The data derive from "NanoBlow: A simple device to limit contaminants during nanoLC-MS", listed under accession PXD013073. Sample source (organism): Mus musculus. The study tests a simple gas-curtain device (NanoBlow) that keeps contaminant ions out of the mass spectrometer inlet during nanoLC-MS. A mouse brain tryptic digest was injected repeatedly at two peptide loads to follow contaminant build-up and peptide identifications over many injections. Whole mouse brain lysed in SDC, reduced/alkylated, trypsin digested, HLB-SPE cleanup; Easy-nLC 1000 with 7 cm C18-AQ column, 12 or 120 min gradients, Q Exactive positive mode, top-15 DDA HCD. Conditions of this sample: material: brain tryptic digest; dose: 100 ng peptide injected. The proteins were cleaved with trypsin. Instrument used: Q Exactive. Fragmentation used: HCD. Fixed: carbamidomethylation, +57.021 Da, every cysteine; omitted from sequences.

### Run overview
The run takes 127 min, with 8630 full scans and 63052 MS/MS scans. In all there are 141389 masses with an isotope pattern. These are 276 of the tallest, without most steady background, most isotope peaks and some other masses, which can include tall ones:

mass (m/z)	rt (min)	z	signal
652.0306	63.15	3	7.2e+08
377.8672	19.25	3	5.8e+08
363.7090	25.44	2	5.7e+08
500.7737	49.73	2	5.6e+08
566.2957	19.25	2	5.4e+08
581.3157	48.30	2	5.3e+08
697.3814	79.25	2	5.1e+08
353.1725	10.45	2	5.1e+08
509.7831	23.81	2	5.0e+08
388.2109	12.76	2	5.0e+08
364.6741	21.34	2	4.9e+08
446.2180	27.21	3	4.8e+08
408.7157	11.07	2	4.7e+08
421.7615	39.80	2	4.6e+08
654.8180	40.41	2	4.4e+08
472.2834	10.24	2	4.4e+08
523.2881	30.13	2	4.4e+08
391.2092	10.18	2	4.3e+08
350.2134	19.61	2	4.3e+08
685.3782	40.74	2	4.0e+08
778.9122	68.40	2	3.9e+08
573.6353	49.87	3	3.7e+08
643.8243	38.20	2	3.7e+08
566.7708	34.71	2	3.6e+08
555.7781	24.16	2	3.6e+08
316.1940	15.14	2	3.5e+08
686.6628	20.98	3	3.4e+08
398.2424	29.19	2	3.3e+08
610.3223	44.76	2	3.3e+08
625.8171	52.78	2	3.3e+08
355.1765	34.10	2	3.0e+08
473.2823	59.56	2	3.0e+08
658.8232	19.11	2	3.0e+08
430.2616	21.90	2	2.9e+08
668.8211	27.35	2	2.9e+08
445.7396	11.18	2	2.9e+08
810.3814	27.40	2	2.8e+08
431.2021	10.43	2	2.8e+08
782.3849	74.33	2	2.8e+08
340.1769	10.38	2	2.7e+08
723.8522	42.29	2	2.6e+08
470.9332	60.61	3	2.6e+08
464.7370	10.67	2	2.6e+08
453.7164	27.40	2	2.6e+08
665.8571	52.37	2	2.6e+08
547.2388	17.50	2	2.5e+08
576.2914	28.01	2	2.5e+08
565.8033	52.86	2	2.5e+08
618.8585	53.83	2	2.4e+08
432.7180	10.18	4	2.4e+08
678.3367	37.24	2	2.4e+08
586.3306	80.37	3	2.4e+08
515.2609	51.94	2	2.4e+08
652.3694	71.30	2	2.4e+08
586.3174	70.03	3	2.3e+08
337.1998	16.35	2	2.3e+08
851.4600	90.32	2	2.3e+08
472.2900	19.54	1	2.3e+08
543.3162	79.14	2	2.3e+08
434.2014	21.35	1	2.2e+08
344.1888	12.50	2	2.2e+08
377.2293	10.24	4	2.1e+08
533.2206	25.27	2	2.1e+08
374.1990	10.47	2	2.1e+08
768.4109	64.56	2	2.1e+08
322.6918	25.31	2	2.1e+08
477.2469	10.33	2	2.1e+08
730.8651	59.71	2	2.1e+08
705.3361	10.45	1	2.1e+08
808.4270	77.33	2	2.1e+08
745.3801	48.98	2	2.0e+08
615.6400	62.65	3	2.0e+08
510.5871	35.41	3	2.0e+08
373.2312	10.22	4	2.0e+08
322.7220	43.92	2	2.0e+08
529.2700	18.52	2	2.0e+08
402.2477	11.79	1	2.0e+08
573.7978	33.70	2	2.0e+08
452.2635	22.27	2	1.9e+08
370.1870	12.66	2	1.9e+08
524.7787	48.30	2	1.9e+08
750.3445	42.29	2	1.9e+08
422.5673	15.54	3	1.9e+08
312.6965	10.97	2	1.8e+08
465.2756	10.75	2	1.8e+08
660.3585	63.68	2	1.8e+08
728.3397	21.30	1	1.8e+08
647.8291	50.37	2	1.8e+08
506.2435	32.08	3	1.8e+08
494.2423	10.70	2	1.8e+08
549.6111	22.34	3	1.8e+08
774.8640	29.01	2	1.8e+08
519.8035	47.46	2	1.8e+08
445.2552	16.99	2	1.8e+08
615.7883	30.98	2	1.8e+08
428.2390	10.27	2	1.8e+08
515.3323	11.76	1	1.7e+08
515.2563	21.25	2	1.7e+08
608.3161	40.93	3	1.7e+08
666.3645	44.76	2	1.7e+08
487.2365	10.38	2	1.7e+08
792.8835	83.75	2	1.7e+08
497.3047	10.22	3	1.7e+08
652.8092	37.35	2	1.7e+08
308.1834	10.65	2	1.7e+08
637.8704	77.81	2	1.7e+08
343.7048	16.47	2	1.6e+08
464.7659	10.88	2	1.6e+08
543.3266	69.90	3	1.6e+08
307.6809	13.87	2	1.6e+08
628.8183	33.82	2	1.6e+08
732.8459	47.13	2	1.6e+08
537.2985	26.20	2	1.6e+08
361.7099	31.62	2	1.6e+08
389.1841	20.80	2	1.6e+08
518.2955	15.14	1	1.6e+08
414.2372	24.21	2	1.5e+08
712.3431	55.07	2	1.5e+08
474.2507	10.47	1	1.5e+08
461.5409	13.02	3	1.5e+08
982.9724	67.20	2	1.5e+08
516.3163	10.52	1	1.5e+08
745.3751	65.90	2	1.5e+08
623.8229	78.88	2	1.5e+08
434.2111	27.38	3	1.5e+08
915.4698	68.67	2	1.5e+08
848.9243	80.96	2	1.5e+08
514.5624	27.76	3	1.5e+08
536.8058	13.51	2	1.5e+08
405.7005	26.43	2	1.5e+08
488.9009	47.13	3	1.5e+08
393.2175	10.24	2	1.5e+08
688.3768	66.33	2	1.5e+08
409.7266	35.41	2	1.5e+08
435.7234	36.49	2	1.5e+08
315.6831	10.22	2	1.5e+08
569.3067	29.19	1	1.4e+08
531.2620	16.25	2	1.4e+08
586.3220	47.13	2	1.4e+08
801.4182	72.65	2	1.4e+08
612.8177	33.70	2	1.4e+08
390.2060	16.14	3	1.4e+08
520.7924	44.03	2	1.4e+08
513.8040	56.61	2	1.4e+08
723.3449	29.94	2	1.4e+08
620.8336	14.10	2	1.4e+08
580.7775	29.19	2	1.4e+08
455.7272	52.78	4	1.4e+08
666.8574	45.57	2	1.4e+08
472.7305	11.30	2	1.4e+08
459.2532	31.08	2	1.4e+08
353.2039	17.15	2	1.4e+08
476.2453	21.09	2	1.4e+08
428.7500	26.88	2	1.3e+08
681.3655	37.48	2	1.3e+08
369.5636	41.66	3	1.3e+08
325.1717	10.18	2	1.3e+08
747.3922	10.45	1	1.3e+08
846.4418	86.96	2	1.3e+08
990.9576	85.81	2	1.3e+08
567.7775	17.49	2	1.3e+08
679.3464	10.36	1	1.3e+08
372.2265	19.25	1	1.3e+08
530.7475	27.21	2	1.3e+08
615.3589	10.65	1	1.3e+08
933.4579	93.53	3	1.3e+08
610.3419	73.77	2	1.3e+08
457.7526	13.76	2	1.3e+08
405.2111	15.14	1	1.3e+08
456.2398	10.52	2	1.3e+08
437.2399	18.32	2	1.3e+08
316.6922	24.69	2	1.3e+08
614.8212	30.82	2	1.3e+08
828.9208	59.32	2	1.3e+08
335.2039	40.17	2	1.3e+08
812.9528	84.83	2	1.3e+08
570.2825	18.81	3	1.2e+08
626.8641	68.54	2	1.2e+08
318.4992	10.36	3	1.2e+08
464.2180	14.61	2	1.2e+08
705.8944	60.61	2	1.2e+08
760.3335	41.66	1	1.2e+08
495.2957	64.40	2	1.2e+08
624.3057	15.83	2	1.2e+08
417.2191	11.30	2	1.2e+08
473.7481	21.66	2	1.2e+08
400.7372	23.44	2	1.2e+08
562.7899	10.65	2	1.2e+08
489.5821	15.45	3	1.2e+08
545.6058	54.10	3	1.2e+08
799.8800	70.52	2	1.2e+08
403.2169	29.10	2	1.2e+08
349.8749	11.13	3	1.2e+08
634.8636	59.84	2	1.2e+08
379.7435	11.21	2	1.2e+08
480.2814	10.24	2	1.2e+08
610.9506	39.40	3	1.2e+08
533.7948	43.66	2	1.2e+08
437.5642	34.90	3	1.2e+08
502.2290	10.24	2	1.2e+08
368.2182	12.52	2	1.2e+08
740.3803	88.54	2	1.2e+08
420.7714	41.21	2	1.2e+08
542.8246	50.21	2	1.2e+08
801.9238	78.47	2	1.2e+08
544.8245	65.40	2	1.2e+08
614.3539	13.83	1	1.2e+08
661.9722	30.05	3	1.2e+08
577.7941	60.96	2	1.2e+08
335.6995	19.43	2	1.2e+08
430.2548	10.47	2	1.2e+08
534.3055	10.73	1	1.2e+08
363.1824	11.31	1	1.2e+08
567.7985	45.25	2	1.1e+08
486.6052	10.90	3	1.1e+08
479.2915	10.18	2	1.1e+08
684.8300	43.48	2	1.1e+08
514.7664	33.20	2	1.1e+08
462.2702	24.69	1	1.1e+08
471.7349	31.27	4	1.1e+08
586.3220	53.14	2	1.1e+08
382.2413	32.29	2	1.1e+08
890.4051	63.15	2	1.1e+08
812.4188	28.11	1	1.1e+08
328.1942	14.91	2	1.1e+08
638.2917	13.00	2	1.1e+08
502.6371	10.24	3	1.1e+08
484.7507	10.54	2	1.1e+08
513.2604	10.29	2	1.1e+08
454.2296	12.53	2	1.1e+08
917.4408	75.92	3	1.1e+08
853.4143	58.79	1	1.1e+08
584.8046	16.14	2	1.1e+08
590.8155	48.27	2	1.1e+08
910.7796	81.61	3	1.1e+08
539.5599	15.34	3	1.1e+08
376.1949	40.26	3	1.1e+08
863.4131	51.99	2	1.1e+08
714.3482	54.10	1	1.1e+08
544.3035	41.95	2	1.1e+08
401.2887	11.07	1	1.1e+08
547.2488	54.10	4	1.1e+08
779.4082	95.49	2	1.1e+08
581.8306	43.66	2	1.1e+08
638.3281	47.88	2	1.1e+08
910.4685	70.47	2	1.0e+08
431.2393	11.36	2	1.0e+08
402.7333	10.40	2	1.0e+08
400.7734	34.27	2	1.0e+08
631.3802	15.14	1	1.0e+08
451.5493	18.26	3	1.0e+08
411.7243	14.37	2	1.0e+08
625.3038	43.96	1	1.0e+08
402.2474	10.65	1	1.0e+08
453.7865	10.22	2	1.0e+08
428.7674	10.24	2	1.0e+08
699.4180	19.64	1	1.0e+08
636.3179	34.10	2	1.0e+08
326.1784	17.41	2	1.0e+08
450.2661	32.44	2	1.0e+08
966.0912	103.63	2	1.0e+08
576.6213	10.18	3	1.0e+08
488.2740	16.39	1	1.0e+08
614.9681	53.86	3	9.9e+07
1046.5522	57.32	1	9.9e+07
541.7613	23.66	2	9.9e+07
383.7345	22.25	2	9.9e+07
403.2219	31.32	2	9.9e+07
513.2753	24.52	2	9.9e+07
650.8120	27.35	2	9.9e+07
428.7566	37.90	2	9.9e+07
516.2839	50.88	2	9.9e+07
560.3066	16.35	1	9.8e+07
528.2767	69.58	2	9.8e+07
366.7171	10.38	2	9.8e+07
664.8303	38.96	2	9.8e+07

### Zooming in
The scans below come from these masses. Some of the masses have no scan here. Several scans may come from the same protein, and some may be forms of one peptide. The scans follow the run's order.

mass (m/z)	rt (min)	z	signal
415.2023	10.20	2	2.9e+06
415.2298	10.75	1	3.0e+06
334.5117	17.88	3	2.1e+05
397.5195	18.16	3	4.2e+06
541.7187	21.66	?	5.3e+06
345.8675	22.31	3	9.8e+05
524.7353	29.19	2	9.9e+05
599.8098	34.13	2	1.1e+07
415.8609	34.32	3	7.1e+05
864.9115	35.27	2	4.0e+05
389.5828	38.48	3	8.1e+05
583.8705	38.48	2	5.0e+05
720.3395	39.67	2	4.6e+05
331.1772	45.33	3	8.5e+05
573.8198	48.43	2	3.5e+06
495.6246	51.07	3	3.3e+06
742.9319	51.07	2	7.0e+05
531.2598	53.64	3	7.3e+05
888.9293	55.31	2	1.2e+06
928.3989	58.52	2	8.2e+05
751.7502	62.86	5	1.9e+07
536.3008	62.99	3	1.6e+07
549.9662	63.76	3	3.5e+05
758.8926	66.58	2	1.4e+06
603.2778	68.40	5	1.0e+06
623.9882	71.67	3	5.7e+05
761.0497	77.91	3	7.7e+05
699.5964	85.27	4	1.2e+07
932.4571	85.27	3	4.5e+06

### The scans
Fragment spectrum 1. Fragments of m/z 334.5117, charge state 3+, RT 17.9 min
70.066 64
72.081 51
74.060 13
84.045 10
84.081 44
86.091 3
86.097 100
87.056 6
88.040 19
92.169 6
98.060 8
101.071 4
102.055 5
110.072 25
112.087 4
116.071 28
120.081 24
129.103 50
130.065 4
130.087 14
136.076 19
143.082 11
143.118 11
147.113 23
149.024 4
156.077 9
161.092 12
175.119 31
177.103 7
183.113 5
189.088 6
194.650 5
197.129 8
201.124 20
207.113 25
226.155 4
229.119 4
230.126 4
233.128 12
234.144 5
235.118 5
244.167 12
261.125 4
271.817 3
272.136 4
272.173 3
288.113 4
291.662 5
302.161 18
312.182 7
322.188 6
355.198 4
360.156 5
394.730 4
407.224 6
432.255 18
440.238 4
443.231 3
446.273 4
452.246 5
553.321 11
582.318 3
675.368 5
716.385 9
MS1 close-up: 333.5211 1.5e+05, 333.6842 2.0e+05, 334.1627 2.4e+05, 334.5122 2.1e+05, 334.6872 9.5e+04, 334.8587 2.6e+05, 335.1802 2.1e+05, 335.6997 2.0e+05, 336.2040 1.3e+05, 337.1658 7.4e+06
Rank 1: STPYLQHR (firm)
Ion assignments:
86.097  Imm-L/I
70.066  Imm-P
175.119  y1
110.072  Imm-H
136.076  Imm-Y
74.060  Imm-T
161.092  a2
553.321  y4
84.045  Imm-Q-NH3
716.385  y5
312.182  y2
189.088  b2
407.224  y6 2+
440.238  y3
101.071  Imm-Q
112.087  Imm-R-NH3
271.817  y6 3+

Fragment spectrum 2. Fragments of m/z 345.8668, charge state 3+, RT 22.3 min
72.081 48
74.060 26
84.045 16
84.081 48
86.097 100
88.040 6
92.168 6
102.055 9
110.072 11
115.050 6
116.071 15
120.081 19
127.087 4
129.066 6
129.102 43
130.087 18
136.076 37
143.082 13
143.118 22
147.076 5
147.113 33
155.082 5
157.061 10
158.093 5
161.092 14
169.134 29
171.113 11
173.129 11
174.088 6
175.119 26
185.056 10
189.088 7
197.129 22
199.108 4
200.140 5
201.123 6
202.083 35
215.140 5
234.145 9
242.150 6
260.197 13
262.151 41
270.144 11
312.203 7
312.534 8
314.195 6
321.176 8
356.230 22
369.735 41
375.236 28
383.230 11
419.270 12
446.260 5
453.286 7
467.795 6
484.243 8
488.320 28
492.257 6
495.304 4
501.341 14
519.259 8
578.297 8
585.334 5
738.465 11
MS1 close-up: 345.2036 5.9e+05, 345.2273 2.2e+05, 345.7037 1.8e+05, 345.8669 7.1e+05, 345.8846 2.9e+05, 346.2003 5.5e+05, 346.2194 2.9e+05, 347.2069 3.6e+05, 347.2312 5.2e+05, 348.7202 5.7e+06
Rank 1: KGIGPVYSSK (firm)
Ion assignments:
86.097  Imm-L/I
84.081  Imm-K-NH3
72.081  Imm-V
129.102  y1-H2O
136.076  Imm-Y
147.113  y1
74.060  y1 2+
356.230  b4
130.087  y1-NH3
161.092  y3 2+
234.145  y2
484.243  y4
321.176  y3
453.286  b5

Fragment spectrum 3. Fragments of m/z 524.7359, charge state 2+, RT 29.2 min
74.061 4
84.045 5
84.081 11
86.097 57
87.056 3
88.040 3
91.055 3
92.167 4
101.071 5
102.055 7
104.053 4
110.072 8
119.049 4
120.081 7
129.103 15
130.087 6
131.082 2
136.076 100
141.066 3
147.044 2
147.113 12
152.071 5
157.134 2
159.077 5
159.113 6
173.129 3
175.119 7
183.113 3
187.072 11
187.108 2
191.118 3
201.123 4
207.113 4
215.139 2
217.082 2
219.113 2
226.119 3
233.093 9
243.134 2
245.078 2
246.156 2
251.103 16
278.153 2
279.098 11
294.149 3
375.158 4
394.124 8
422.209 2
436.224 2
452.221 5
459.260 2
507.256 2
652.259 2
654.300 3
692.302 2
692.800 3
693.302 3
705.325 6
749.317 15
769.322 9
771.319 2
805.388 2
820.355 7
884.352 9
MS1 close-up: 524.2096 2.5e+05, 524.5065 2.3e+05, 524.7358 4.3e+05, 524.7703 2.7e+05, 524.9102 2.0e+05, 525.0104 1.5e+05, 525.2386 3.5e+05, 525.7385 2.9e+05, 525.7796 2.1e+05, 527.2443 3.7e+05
Rank 1: GEIPDDMGSK (firm)
Ion assignments:
86.097  Imm-L/I
749.317  y7
129.103  y1-H2O
147.113  y1
84.081  Imm-K-NH3
187.072  b2
884.352  b9-H2O
102.055  Imm-E
130.087  y1-NH3
159.077  a2
84.045  Imm-E-H2O
375.158  y7 2+
104.053  Imm-M
88.040  Imm-D
652.259  y6
422.209  y4

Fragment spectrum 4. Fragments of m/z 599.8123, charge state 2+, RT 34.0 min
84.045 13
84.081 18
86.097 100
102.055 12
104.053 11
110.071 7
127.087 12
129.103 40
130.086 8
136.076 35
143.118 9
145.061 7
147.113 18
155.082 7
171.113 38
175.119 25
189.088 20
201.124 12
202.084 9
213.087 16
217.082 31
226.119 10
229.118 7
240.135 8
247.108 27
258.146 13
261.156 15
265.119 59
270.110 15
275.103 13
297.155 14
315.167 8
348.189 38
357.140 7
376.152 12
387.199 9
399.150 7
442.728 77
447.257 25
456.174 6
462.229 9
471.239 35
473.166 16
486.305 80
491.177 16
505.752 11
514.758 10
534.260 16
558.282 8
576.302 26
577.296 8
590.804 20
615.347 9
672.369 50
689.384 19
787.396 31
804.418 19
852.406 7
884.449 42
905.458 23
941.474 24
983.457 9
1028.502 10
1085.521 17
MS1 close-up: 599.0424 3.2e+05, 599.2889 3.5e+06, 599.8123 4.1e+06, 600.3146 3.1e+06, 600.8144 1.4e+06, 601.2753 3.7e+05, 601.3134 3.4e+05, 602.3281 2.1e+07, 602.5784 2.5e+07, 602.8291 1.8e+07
Rank 1: LGSGPDGEPTIR (firm)
Ion assignments:
86.097  Imm-L/I
486.305  y4
442.728  y8 2+
672.369  y6
884.449  y8
171.113  b2
471.239  y9 2+
787.396  y7
175.119  y1
941.474  y9
590.804  precursor-H2O 2+
1085.521  y11
213.087  int(PD)
534.260  y11-H2O 2+
270.110  int(GPD)
297.155  b4-H2O
258.146  b3
84.045  Imm-E-H2O
102.055  Imm-E
127.087  int(GP-CO)
505.752  y10-H2O 2+
1028.502  y10
514.758  y10 2+
143.118  a2
615.347  y5
202.084  int(GSG)
462.229  y9-H2O 2+
315.167  b4
240.135  b3-H2O
155.082  int(GP)
399.150  int(PDGE)
145.061  int(GS)
357.140  int(SGPD)

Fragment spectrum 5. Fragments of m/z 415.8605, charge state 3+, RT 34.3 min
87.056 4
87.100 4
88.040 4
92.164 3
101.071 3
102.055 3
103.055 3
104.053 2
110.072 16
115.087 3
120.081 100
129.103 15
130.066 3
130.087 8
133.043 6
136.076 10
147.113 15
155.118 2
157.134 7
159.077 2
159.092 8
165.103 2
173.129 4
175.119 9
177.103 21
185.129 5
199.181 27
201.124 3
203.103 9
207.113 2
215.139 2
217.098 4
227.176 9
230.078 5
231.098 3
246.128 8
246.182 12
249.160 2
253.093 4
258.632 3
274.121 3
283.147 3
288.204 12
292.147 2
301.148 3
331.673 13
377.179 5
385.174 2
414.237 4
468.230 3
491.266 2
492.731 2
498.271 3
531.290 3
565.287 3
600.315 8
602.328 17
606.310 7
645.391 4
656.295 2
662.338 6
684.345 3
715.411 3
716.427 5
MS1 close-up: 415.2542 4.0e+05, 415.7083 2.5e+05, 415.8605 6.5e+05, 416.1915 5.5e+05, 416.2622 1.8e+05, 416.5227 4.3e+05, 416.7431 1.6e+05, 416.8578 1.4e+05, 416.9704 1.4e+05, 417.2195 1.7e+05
Rank 1: FNDNAWHDVK (firm)
Ion assignments:
120.081  Imm-F
110.072  Imm-H
129.103  y1-H2O
147.113  y1
246.182  y2
159.092  Imm-W
130.087  y1-NH3
87.056  Imm-N
88.040  Imm-D
498.271  y4
684.345  y5
492.731  y8 2+

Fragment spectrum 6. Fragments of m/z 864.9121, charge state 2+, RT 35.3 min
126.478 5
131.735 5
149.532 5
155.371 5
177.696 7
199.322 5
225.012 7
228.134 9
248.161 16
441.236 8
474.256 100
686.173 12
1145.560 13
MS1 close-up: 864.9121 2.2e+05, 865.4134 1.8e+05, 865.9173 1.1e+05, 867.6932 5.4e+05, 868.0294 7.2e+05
Rank 1: SDLNGPTDNNNIPETK (tentative)
Ion assignments:
474.256  y4
248.161  y2
1145.560  y10
228.134  int(LN)
441.236  int(IPET)

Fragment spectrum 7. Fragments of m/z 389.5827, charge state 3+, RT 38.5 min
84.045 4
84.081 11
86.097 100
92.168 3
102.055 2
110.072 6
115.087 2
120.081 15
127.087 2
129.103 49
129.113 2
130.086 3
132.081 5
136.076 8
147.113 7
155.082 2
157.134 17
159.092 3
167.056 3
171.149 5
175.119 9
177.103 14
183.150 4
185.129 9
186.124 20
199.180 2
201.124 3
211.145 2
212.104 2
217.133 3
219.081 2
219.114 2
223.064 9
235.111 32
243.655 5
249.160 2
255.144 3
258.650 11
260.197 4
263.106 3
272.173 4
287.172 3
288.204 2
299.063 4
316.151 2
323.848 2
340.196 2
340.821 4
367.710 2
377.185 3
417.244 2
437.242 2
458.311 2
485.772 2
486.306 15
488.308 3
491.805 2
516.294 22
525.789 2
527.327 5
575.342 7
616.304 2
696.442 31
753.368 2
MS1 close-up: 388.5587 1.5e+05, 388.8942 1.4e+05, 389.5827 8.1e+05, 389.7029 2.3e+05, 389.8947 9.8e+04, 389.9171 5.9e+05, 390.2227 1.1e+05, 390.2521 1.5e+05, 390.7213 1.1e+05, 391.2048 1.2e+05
Rank 1: IATGKPIPTIR (firm)
Ion assignments:
86.097  Imm-L/I
696.442  y6
186.124  y3-H2O 2+
157.134  a2
486.306  y4
84.081  Imm-K-NH3
175.119  y1
185.129  b2
243.655  y4 2+
527.327  y10 2+
183.150  int(PI-CO)
287.172  int(TGK)
288.204  y2
491.805  y9 2+
211.145  int(PI)
129.113  Imm-R

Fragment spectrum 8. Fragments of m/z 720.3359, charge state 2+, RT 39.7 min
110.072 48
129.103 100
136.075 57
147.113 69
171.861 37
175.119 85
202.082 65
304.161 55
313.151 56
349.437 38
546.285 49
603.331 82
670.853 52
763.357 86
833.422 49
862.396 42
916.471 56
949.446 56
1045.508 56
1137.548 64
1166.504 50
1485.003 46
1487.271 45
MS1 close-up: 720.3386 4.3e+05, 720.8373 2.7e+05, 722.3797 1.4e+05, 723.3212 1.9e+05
Rank 1: NSTSTSVCPSPFR (firm)
Ion assignments:
763.357  y6
175.119  y1
603.331  y5
202.082  b2
1137.548  y10
949.446  y8

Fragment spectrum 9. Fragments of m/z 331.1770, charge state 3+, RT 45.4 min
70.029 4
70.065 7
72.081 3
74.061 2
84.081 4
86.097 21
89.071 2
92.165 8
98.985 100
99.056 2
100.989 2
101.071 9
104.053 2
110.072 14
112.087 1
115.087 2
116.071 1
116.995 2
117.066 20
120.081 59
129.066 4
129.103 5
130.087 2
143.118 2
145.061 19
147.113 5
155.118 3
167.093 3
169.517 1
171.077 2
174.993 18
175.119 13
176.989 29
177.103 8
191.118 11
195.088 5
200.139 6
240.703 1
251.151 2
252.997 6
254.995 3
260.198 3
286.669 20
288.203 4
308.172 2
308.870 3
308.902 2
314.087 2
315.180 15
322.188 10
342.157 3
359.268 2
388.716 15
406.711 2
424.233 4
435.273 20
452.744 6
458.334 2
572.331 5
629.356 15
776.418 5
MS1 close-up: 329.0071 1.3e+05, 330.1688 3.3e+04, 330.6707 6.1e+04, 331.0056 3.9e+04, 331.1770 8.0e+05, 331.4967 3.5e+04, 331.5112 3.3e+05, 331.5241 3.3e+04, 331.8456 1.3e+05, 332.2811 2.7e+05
Rank 1: SGAFGHLFR (firm)
Ion assignments:
120.081  Imm-F
86.097  Imm-L/I
286.669  y4 2+
117.066  a2
435.273  y3
145.061  b2
629.356  y5
315.180  y5 2+
388.716  y6 2+
110.072  Imm-H
175.119  y1
322.188  y2
101.071  int(GA-CO)
452.744  y8 2+
776.418  y6
195.088  int(GH)
572.331  y4
129.066  int(GA)
424.233  y7 2+
167.093  int(GH-CO)
342.157  int(FGH)
308.172  int(GHL)
251.151  int(HL)
112.087  Imm-R-NH3

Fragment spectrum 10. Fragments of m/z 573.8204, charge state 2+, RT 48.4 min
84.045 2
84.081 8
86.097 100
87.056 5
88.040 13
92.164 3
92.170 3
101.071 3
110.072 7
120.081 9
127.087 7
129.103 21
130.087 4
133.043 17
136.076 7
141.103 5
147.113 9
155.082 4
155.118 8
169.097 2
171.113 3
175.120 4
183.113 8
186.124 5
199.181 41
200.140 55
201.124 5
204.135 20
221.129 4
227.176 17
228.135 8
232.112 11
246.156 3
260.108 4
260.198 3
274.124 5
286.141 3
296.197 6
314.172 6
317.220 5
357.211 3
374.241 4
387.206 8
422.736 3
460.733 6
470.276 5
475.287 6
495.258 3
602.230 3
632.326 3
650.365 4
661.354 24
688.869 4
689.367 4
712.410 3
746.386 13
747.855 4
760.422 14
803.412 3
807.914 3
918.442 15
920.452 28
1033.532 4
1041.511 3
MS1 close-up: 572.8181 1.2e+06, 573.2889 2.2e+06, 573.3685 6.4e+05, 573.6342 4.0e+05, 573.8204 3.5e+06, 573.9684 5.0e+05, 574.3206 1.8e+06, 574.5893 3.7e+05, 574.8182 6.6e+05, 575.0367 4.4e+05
Rank 1: ILCVGETGLGK (fair) or ILCVGETGIGK (speculative)
Ion assignments (best match):
86.097  Imm-L/I
199.181  a2
920.452  y9
661.354  y7
129.103  y1-H2O
204.135  y2
227.176  b2
133.043  Imm-C(cam)
760.422  y8
232.112  int(CV-CO)
147.113  y1
387.206  b3
228.135  int(GLG)
84.081  Imm-K-NH3
475.287  y5
460.733  y9 2+
317.220  y3
186.124  y2-H2O
274.124  int(LC)
374.241  y4
260.108  int(CV)
130.087  y1-NH3
1033.532  y10
171.113  int(GL)
357.211  y4-NH3
286.141  int(VGE)
84.045  Imm-E-H2O

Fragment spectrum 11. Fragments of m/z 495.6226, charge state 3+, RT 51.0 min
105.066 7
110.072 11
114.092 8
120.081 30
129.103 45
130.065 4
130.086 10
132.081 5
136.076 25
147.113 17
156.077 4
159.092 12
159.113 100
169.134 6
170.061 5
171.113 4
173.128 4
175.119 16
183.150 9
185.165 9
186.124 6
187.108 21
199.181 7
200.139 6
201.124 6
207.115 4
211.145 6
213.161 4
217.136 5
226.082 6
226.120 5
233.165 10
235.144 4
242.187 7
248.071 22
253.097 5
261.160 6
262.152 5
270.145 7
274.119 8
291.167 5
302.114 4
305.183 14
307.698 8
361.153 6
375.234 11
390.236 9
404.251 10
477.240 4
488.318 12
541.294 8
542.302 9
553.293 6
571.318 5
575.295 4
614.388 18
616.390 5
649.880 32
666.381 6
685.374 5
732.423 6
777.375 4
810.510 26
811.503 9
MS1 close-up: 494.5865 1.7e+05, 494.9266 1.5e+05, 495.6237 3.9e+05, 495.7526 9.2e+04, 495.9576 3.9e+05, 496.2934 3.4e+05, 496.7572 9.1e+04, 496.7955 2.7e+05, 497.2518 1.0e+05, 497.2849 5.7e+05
Rank 1: SVSCLKPVPIVGTK (good)
Ion assignments:
159.113  a2
129.103  y1-H2O
649.880  y12 2+
810.510  y8
187.108  b2
614.388  y6
147.113  y1
305.183  y3
130.086  y1-NH3
404.251  y4
307.698  y6 2+
361.153  int(SCL)

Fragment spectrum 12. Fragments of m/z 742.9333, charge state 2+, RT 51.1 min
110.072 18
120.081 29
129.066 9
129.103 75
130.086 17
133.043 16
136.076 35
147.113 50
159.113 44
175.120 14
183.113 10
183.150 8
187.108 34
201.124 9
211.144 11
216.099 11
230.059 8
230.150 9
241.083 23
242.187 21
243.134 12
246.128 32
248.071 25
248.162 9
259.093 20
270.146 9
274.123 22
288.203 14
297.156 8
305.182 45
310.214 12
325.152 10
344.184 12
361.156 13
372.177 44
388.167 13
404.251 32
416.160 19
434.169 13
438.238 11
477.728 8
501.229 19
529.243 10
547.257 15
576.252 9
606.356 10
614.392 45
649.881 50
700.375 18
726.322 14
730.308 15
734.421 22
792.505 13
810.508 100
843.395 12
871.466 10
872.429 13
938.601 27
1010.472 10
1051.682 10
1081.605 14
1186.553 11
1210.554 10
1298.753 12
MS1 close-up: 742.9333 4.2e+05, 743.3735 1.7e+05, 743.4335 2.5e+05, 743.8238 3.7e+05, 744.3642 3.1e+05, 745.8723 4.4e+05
The same neutral mass as scan 11, at another charge and at about the same time. Recurring here: that scan's b2, y1, y3, y4, y6, y8 and y12 2+.
Rank 1: SVSCLKPVPIVGTK (firm)
Ion assignments:
810.508  y8
129.103  y1-H2O
147.113  y1
649.881  y12 2+
305.182  y3
614.392  y6
159.113  a2
187.108  b2
246.128  int(CL-CO)
404.251  y4
938.601  y9
248.071  int(SC)
274.123  int(CL)
734.421  precursor-NH3 2+
242.187  int(LK)
416.160  b4-H2O
130.086  y1-NH3
133.043  Imm-C(cam)
547.257  b5
1081.605  b10
434.169  b4
792.505  y8-H2O
361.156  int(SCL)
310.214  int(VPI)
1298.753  y12
211.144  int(PI)
606.356  y11 2+
1051.682  y10
529.243  b5-H2O
871.466  b8
230.150  y2-H2O
248.162  y2
230.059  int(SC-H2O)
183.150  int(PI-CO)

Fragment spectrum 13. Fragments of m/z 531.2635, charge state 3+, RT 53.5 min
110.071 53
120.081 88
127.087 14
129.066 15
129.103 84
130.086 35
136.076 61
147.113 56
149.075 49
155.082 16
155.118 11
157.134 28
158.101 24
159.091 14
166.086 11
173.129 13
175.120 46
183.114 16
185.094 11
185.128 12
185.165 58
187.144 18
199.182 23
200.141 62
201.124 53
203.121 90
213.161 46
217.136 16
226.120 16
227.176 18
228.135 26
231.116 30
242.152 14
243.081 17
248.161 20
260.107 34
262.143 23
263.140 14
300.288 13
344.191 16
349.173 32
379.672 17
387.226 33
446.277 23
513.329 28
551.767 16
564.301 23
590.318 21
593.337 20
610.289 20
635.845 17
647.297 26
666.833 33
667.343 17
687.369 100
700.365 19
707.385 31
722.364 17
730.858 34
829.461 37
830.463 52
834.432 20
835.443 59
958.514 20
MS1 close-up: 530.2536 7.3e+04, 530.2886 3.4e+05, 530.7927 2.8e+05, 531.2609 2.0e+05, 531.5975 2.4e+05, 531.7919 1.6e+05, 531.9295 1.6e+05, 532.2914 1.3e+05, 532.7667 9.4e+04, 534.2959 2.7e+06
Rank 1: MQIM[Oxidation]THFPGAISDK (firm)
Ion assignments:
687.369  y7
120.081  Imm-F
129.103  y1-H2O
147.113  y1
110.071  Imm-H
130.086  y1-NH3
260.107  b2
730.858  y13 2+
666.833  y12 2+
349.173  y3
262.143  y2
590.318  y6
834.432  y8
610.289  y11 2+
243.081  b2-NH3
722.364  y13-NH3 2+
379.672  b6 2+
226.120  int(PGA)
344.191  y7 2+
242.152  int(GAI)
166.086  y3-H2O 2+

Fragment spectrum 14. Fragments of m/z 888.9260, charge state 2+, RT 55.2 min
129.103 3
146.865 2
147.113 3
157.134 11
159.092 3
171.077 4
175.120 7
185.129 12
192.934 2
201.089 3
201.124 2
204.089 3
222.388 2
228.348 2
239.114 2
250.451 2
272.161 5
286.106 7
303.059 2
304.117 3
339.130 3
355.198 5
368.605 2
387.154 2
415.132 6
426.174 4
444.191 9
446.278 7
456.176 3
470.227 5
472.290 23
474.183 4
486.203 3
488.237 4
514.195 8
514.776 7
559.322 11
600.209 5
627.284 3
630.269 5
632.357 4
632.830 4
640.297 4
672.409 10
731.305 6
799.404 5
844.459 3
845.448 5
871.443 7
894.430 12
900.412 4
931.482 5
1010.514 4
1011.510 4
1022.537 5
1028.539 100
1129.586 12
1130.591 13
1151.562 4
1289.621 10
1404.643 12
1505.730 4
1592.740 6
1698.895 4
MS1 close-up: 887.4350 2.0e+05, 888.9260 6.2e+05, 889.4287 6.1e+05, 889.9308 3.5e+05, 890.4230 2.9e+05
Rank 1: ALSTDCTPSGDLSPLSR (firm)
Ion assignments:
1028.539  y10
472.290  y4
1130.591  y11 iso1
1129.586  y11
1404.643  y13
185.129  b2
559.322  y5
157.134  a2
1289.621  y12
672.409  y6
286.106  int(STD-H2O)
514.776  y10 2+
175.120  y1
1592.740  y15
731.305  b7-H2O
931.482  y9
272.161  b3
470.227  b5-H2O
355.198  b4-H2O
488.237  b5
1011.510  y10-NH3
844.459  y8
304.117  int(STD)
201.124  int(LS)

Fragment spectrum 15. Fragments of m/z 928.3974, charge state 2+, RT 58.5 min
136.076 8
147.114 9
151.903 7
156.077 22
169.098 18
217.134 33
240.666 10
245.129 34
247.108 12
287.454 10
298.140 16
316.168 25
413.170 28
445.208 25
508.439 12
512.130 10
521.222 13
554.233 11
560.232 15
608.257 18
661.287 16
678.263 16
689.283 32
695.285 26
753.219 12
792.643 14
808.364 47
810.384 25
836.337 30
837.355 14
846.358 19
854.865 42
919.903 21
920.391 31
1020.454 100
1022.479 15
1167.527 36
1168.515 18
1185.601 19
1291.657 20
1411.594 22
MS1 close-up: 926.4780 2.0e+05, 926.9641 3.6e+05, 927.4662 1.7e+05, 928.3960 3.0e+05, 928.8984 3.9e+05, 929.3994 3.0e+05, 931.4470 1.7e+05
Rank 1: FPAEDEFPDLSSHNNH (firm)
Ion assignments:
1020.454  y9
808.364  y7
854.865  y15 2+
1167.527  y10
245.129  b2
217.134  a2
689.283  b6
836.337  b7
413.170  int(PAED)
695.285  y6
316.168  b3
445.208  b4
1411.594  y12
156.077  y1
846.358  y15-NH3 2+
169.098  int(PA)
608.257  y5
661.287  a6
678.263  y6-NH3
298.140  int(PAE)
560.232  b5
521.222  y4

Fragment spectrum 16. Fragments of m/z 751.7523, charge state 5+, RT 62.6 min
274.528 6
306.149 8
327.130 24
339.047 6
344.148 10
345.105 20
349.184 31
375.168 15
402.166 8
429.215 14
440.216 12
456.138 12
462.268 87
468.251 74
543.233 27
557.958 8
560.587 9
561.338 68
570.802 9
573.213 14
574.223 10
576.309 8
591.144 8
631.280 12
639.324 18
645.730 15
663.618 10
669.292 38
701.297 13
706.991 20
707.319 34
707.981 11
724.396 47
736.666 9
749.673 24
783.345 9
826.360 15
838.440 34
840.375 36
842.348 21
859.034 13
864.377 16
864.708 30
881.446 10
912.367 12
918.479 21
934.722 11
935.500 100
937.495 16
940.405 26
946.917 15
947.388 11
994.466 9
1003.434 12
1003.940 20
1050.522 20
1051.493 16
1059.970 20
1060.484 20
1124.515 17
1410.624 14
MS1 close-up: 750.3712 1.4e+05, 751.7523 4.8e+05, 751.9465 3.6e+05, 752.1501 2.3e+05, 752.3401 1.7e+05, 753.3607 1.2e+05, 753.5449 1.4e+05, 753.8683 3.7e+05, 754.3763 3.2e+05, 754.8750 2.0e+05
Rank 1: HGGYQPSDEHKTDLNPDNLQGGDDLDPNYVLSSR picked at isotope +1 (tentative) or HGGYQPSDEHKTDLNPDNLQ[Deamidated]GGDDLDPNYVLSSR (speculative) or HGGYQPSDEHKTDLNPDN[Deamidated]LQGGDDLDPNYVLSSR (speculative)
Ion assignments (best match):
935.500  y8
462.268  y4
468.251  y8 2+
561.338  y5
724.396  y6
669.292  b12 2+
840.375  b15 2+
707.319  b19 3+ iso1
838.440  y7
349.184  y3
864.708  b24 3+ iso1
543.233  b5
940.405  b26 3+
749.673  b20 3+
327.130  int(NPD)
842.348  b8
918.479  y8-NH3
1059.970  b19 2+
1050.522  y9
345.105  int(GGDD)
706.991  b19 3+
1003.940  b18 2+ iso1
864.377  b24 3+
375.168  int(PNY)
1003.434  b18 2+
631.280  b17 3+
440.216  int(DLNP)
344.148  int(DDL)
560.587  b15 3+
783.345  b14 2+

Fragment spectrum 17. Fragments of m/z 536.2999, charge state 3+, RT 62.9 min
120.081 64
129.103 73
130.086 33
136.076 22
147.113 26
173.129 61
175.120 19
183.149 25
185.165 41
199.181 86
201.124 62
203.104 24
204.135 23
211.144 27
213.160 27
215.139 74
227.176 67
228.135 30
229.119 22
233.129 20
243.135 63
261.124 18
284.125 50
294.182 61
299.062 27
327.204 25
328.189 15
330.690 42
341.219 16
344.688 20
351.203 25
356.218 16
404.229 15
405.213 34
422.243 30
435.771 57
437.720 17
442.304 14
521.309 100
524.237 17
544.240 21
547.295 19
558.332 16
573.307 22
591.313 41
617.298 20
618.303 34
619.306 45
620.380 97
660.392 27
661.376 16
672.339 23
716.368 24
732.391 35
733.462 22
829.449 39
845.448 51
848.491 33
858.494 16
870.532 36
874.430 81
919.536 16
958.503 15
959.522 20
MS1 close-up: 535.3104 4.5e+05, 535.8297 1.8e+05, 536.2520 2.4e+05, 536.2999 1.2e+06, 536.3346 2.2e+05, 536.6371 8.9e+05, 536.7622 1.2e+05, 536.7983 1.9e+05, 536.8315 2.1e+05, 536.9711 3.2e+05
Rank 1: TTKPYPADIVVQFK (firm)
Ion assignments:
521.309  y4
620.380  y5
874.430  b8
129.103  y1-H2O
120.081  Imm-F
294.182  y2
284.125  int(PAD)
591.313  b5
405.213  y3-NH3
130.086  y1-NH3
848.491  y7
422.243  y3
147.113  y1
327.204  int(TKP)
203.104  b2
136.076  Imm-Y
733.462  y6
573.307  b5-H2O
544.240  int(PYPAD)
344.688  b6 2+
437.720  b8 2+
919.536  y8
328.189  int(DIV)
404.229  y3-H2O

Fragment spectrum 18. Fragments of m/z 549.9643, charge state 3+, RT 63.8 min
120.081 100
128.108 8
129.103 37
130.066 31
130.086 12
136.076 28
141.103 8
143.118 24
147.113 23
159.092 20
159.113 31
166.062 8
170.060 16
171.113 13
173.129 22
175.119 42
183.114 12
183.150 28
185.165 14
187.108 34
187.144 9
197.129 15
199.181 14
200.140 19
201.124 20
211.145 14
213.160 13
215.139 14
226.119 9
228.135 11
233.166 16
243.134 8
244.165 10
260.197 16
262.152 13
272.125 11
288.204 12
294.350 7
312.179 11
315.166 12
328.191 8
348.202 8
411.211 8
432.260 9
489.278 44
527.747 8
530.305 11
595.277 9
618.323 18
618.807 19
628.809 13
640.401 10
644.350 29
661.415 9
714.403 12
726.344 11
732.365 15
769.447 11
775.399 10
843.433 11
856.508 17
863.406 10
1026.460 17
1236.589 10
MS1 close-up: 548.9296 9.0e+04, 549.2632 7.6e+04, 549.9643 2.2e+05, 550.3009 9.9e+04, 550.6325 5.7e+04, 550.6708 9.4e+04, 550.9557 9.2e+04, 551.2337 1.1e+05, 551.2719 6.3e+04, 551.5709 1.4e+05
Rank 1: IKDVLAEFNEGGSLR (firm)
Ion assignments:
120.081  Imm-F
489.278  y5
175.119  y1
618.323  y6
732.365  y7
628.809  b12-NH3 2+
288.204  y2
315.166  int(GGSL)
769.447  b7
640.401  b6
432.260  y4

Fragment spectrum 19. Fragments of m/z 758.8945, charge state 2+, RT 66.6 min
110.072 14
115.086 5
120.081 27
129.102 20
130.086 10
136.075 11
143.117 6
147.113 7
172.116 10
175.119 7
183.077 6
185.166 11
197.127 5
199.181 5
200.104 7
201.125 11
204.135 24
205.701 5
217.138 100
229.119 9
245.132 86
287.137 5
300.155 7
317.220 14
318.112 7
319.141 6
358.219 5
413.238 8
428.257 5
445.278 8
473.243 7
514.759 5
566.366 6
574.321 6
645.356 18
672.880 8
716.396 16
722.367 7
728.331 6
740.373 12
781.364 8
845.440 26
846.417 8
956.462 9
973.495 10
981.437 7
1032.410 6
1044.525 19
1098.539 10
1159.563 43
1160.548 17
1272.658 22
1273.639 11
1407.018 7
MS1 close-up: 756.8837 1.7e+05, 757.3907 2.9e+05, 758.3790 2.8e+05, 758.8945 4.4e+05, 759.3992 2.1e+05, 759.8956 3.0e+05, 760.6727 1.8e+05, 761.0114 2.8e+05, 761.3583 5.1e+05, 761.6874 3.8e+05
Rank 1: MLIDAQEAAEQLGK (firm)
Ion assignments:
217.138  a2
245.132  b2
1159.563  y11
845.440  y8
204.135  y2
1272.658  y12
129.102  y1-H2O
1044.525  y10
645.356  y6
716.396  y7
317.220  y3
201.125  int(ID-CO)
130.086  y1-NH3
973.495  y9
956.462  y9-NH3
229.119  int(ID)
445.278  y4
413.238  int(LIDA)
200.104  int(AQ)
147.113  y1
300.155  int(IDA)
473.243  b4
574.321  y5
428.257  y4-NH3
358.219  b3

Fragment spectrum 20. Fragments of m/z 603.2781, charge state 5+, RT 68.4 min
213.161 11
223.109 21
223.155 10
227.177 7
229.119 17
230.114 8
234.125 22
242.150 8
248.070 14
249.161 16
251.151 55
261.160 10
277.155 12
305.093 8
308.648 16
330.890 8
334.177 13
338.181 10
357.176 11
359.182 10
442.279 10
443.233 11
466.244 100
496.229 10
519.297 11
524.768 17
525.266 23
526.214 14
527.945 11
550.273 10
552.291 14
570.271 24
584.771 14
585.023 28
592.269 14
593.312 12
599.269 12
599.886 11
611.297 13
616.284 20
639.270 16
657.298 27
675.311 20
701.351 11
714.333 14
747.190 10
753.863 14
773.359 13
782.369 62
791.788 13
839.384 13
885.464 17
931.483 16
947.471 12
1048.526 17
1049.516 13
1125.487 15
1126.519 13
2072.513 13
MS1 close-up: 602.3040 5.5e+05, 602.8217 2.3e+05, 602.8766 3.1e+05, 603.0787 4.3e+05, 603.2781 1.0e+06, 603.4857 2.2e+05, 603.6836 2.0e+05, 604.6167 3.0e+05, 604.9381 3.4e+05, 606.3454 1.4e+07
Rank 1: LHSYSSPTFCDHCGSLLYGLVHQGM[Oxidation]K picked at isotope +2 (tentative)
Ion assignments:
251.151  b2
657.298  b6-H2O
570.271  b5-H2O
525.266  y9 2+ iso1
675.311  b6
616.284  y5
524.768  y9 2+
885.464  y8
1048.526  y9
639.270  b11-H2O 2+
308.648  y5 2+
552.291  y5-CH4SO
334.177  int(LYG)
443.233  y8 2+
223.155  a2
338.181  b3
305.093  int(CGS)

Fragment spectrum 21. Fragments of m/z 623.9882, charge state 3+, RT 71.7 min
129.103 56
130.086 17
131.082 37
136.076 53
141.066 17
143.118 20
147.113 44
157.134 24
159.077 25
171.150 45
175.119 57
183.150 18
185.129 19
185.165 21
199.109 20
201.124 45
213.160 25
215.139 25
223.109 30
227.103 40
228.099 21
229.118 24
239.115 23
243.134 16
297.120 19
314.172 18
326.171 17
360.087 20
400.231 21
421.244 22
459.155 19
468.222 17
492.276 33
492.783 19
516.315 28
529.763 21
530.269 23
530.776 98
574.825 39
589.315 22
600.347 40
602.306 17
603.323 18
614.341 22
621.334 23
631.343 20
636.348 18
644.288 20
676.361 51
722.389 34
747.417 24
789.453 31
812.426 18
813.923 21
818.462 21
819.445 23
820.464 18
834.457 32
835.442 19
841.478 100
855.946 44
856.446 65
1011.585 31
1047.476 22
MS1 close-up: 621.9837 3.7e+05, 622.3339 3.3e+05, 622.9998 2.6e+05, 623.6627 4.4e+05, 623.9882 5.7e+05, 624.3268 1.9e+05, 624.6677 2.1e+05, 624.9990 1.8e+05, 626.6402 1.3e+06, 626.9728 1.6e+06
Rank 1: GTSYQSPHGIPIDLLDR picked at isotope +1 (good)
Ion assignments:
841.478  y7
856.446  y15 2+ iso1
175.119  y1
136.076  Imm-Y
855.946  y15 2+
574.825  y10 2+
131.082  a2
722.389  y13-NH3 2+
1011.585  y9
516.315  y4
159.077  b2
421.244  y7 2+
614.341  y11-H2O 2+
228.099  b3-H2O
631.343  y5
812.426  y14 2+
141.066  b2-H2O
326.171  int(PID)

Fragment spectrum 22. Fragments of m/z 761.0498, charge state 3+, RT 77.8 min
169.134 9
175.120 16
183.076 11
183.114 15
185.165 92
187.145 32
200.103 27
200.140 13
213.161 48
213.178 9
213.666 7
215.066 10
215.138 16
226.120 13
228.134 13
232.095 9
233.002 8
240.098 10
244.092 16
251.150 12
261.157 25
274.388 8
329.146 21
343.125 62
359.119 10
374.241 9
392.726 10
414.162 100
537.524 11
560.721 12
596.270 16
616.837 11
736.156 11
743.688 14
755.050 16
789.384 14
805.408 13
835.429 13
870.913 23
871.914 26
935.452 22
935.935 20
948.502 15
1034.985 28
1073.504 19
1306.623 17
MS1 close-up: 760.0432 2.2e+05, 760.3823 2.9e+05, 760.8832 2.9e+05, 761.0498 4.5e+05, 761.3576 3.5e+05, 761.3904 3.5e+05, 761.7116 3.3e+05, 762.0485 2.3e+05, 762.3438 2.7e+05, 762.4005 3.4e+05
Rank 1: LVAQEYYEVLDHCSSILNK (good)
Ion assignments:
185.165  a2
213.161  b2
1034.985  y17 2+
261.157  y2
870.913  y14 2+
935.452  y15 2+
329.146  int(AQE)
1073.504  y9
1306.623  b11-NH3
755.050  precursor-H2O 3+
789.384  y13 2+
374.241  y3

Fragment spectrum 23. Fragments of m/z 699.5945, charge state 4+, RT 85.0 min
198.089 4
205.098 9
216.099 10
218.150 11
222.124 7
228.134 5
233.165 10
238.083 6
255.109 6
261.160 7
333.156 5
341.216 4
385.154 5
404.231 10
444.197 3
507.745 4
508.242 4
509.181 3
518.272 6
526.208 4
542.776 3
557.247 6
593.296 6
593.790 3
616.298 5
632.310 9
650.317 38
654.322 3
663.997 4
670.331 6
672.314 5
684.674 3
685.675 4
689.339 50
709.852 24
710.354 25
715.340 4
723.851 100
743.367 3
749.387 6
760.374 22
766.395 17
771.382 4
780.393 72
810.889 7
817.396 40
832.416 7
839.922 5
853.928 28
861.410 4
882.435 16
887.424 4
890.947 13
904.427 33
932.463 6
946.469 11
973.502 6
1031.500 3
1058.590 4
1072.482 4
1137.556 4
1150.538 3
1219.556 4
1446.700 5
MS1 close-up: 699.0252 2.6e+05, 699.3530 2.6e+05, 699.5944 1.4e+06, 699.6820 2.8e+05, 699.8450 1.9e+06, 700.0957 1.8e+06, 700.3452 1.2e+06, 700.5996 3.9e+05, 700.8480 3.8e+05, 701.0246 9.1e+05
Rank 1: SGAFGHLFRPDNFIFGQSGAGNNWAK (firm)
Ion assignments:
723.851  b13 2+
780.393  b14 2+
689.339  y6
817.396  b8
650.317  b12 2+
904.427  y9
853.928  b15 2+
760.374  y7
882.435  b16 2+
946.469  b17 2+
218.150  y2
233.165  int(LF-CO)
216.099  b3
404.231  y3
205.098  int(FG)
632.310  y5
261.160  int(LF)
973.502  b9
518.272  y4
670.331  b7
593.296  b11 2+
557.247  b6
333.156  int(FGQ)
672.314  y6-NH3
1446.700  b13
198.089  b3-H2O
1072.482  y11-NH3
1219.556  y12-NH3
771.382  b14-H2O 2+
507.745  y10-H2O 2+
715.340  b13-NH3 2+

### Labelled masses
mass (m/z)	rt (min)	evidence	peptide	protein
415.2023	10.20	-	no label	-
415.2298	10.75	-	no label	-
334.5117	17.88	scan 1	STPYLQHR	Nckipsd
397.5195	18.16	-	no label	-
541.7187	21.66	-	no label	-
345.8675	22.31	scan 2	KGIGPVYSSK	Adss2
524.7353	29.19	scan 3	GEIPDDMGSK	Dlg1
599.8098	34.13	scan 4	LGSGPDGEPTIR	Prkcg
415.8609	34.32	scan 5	FNDNAWHDVK	Nrxn1 (or a close relative)
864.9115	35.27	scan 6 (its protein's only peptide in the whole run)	SDLNGPTDNNNIPETK (uncertain)	Apba2, if the peptide is right (rests on one peptide)
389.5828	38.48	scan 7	IATGKPIPTIR	Cntn1
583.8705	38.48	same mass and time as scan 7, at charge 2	IATGKPIPTIR	Cntn1
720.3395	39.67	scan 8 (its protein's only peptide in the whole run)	NSTSTSVCPSPFR	Ptprr (rests on one peptide)
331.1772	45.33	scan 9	SGAFGHLFR	Tubb3
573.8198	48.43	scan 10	ILCVGETGLGK (I or L uncertain)	Septin11 (or a close relative)
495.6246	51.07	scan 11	SVSCLKPVPIVGTK	Sccpdh
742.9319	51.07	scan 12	SVSCLKPVPIVGTK	Sccpdh
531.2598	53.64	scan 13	MQIM[Oxidation]THFPGAISDK	Bdh1
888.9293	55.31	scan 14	ALSTDCTPSGDLSPLSR	Agap2
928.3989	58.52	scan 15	FPAEDEFPDLSSHNNH	Ckb
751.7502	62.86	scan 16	HGGYQPSDEHKTDLNPDNLQGGDDLDPNYVLSSR picked at isotope +1 (modification uncertain)	Ckb
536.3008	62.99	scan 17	TTKPYPADIVVQFK	Cntn1
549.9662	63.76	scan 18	IKDVLAEFNEGGSLR	Dgkg
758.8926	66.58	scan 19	MLIDAQEAAEQLGK	a variant or close relative of Rap1gds1
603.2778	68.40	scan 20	LHSYSSPTFCDHCGSLLYGLVHQGM[Oxidation]K picked at isotope +2 (uncertain)	Prkcg, if the peptide is right
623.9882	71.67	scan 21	GTSYQSPHGIPIDLLDR picked at isotope +1	Ruvbl2
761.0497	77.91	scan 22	LVAQEYYEVLDHCSSILNK	Aip
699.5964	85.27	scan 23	SGAFGHLFRPDNFIFGQSGAGNNWAK	Tubb3
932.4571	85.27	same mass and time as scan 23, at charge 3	SGAFGHLFRPDNFIFGQSGAGNNWAK	Tubb3

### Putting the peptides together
- Scans 7 and 17: 2 peptides of Contactin-1 (Cntn1, P12960). These scans cover residues 236-249 and 353-363 of its 1020 residues.
- Scans 9 and 23: 2 peptides of Tubulin beta-3 chain (Tubb3, Q9ERD7). These scans cover residues 78-103 of its 450 residues.
- Scans 15 and 16: 2 peptides of Creatine kinase B-type (Ckb, Q04447). These scans cover residues 14-29 and 97-130 of its 381 residues.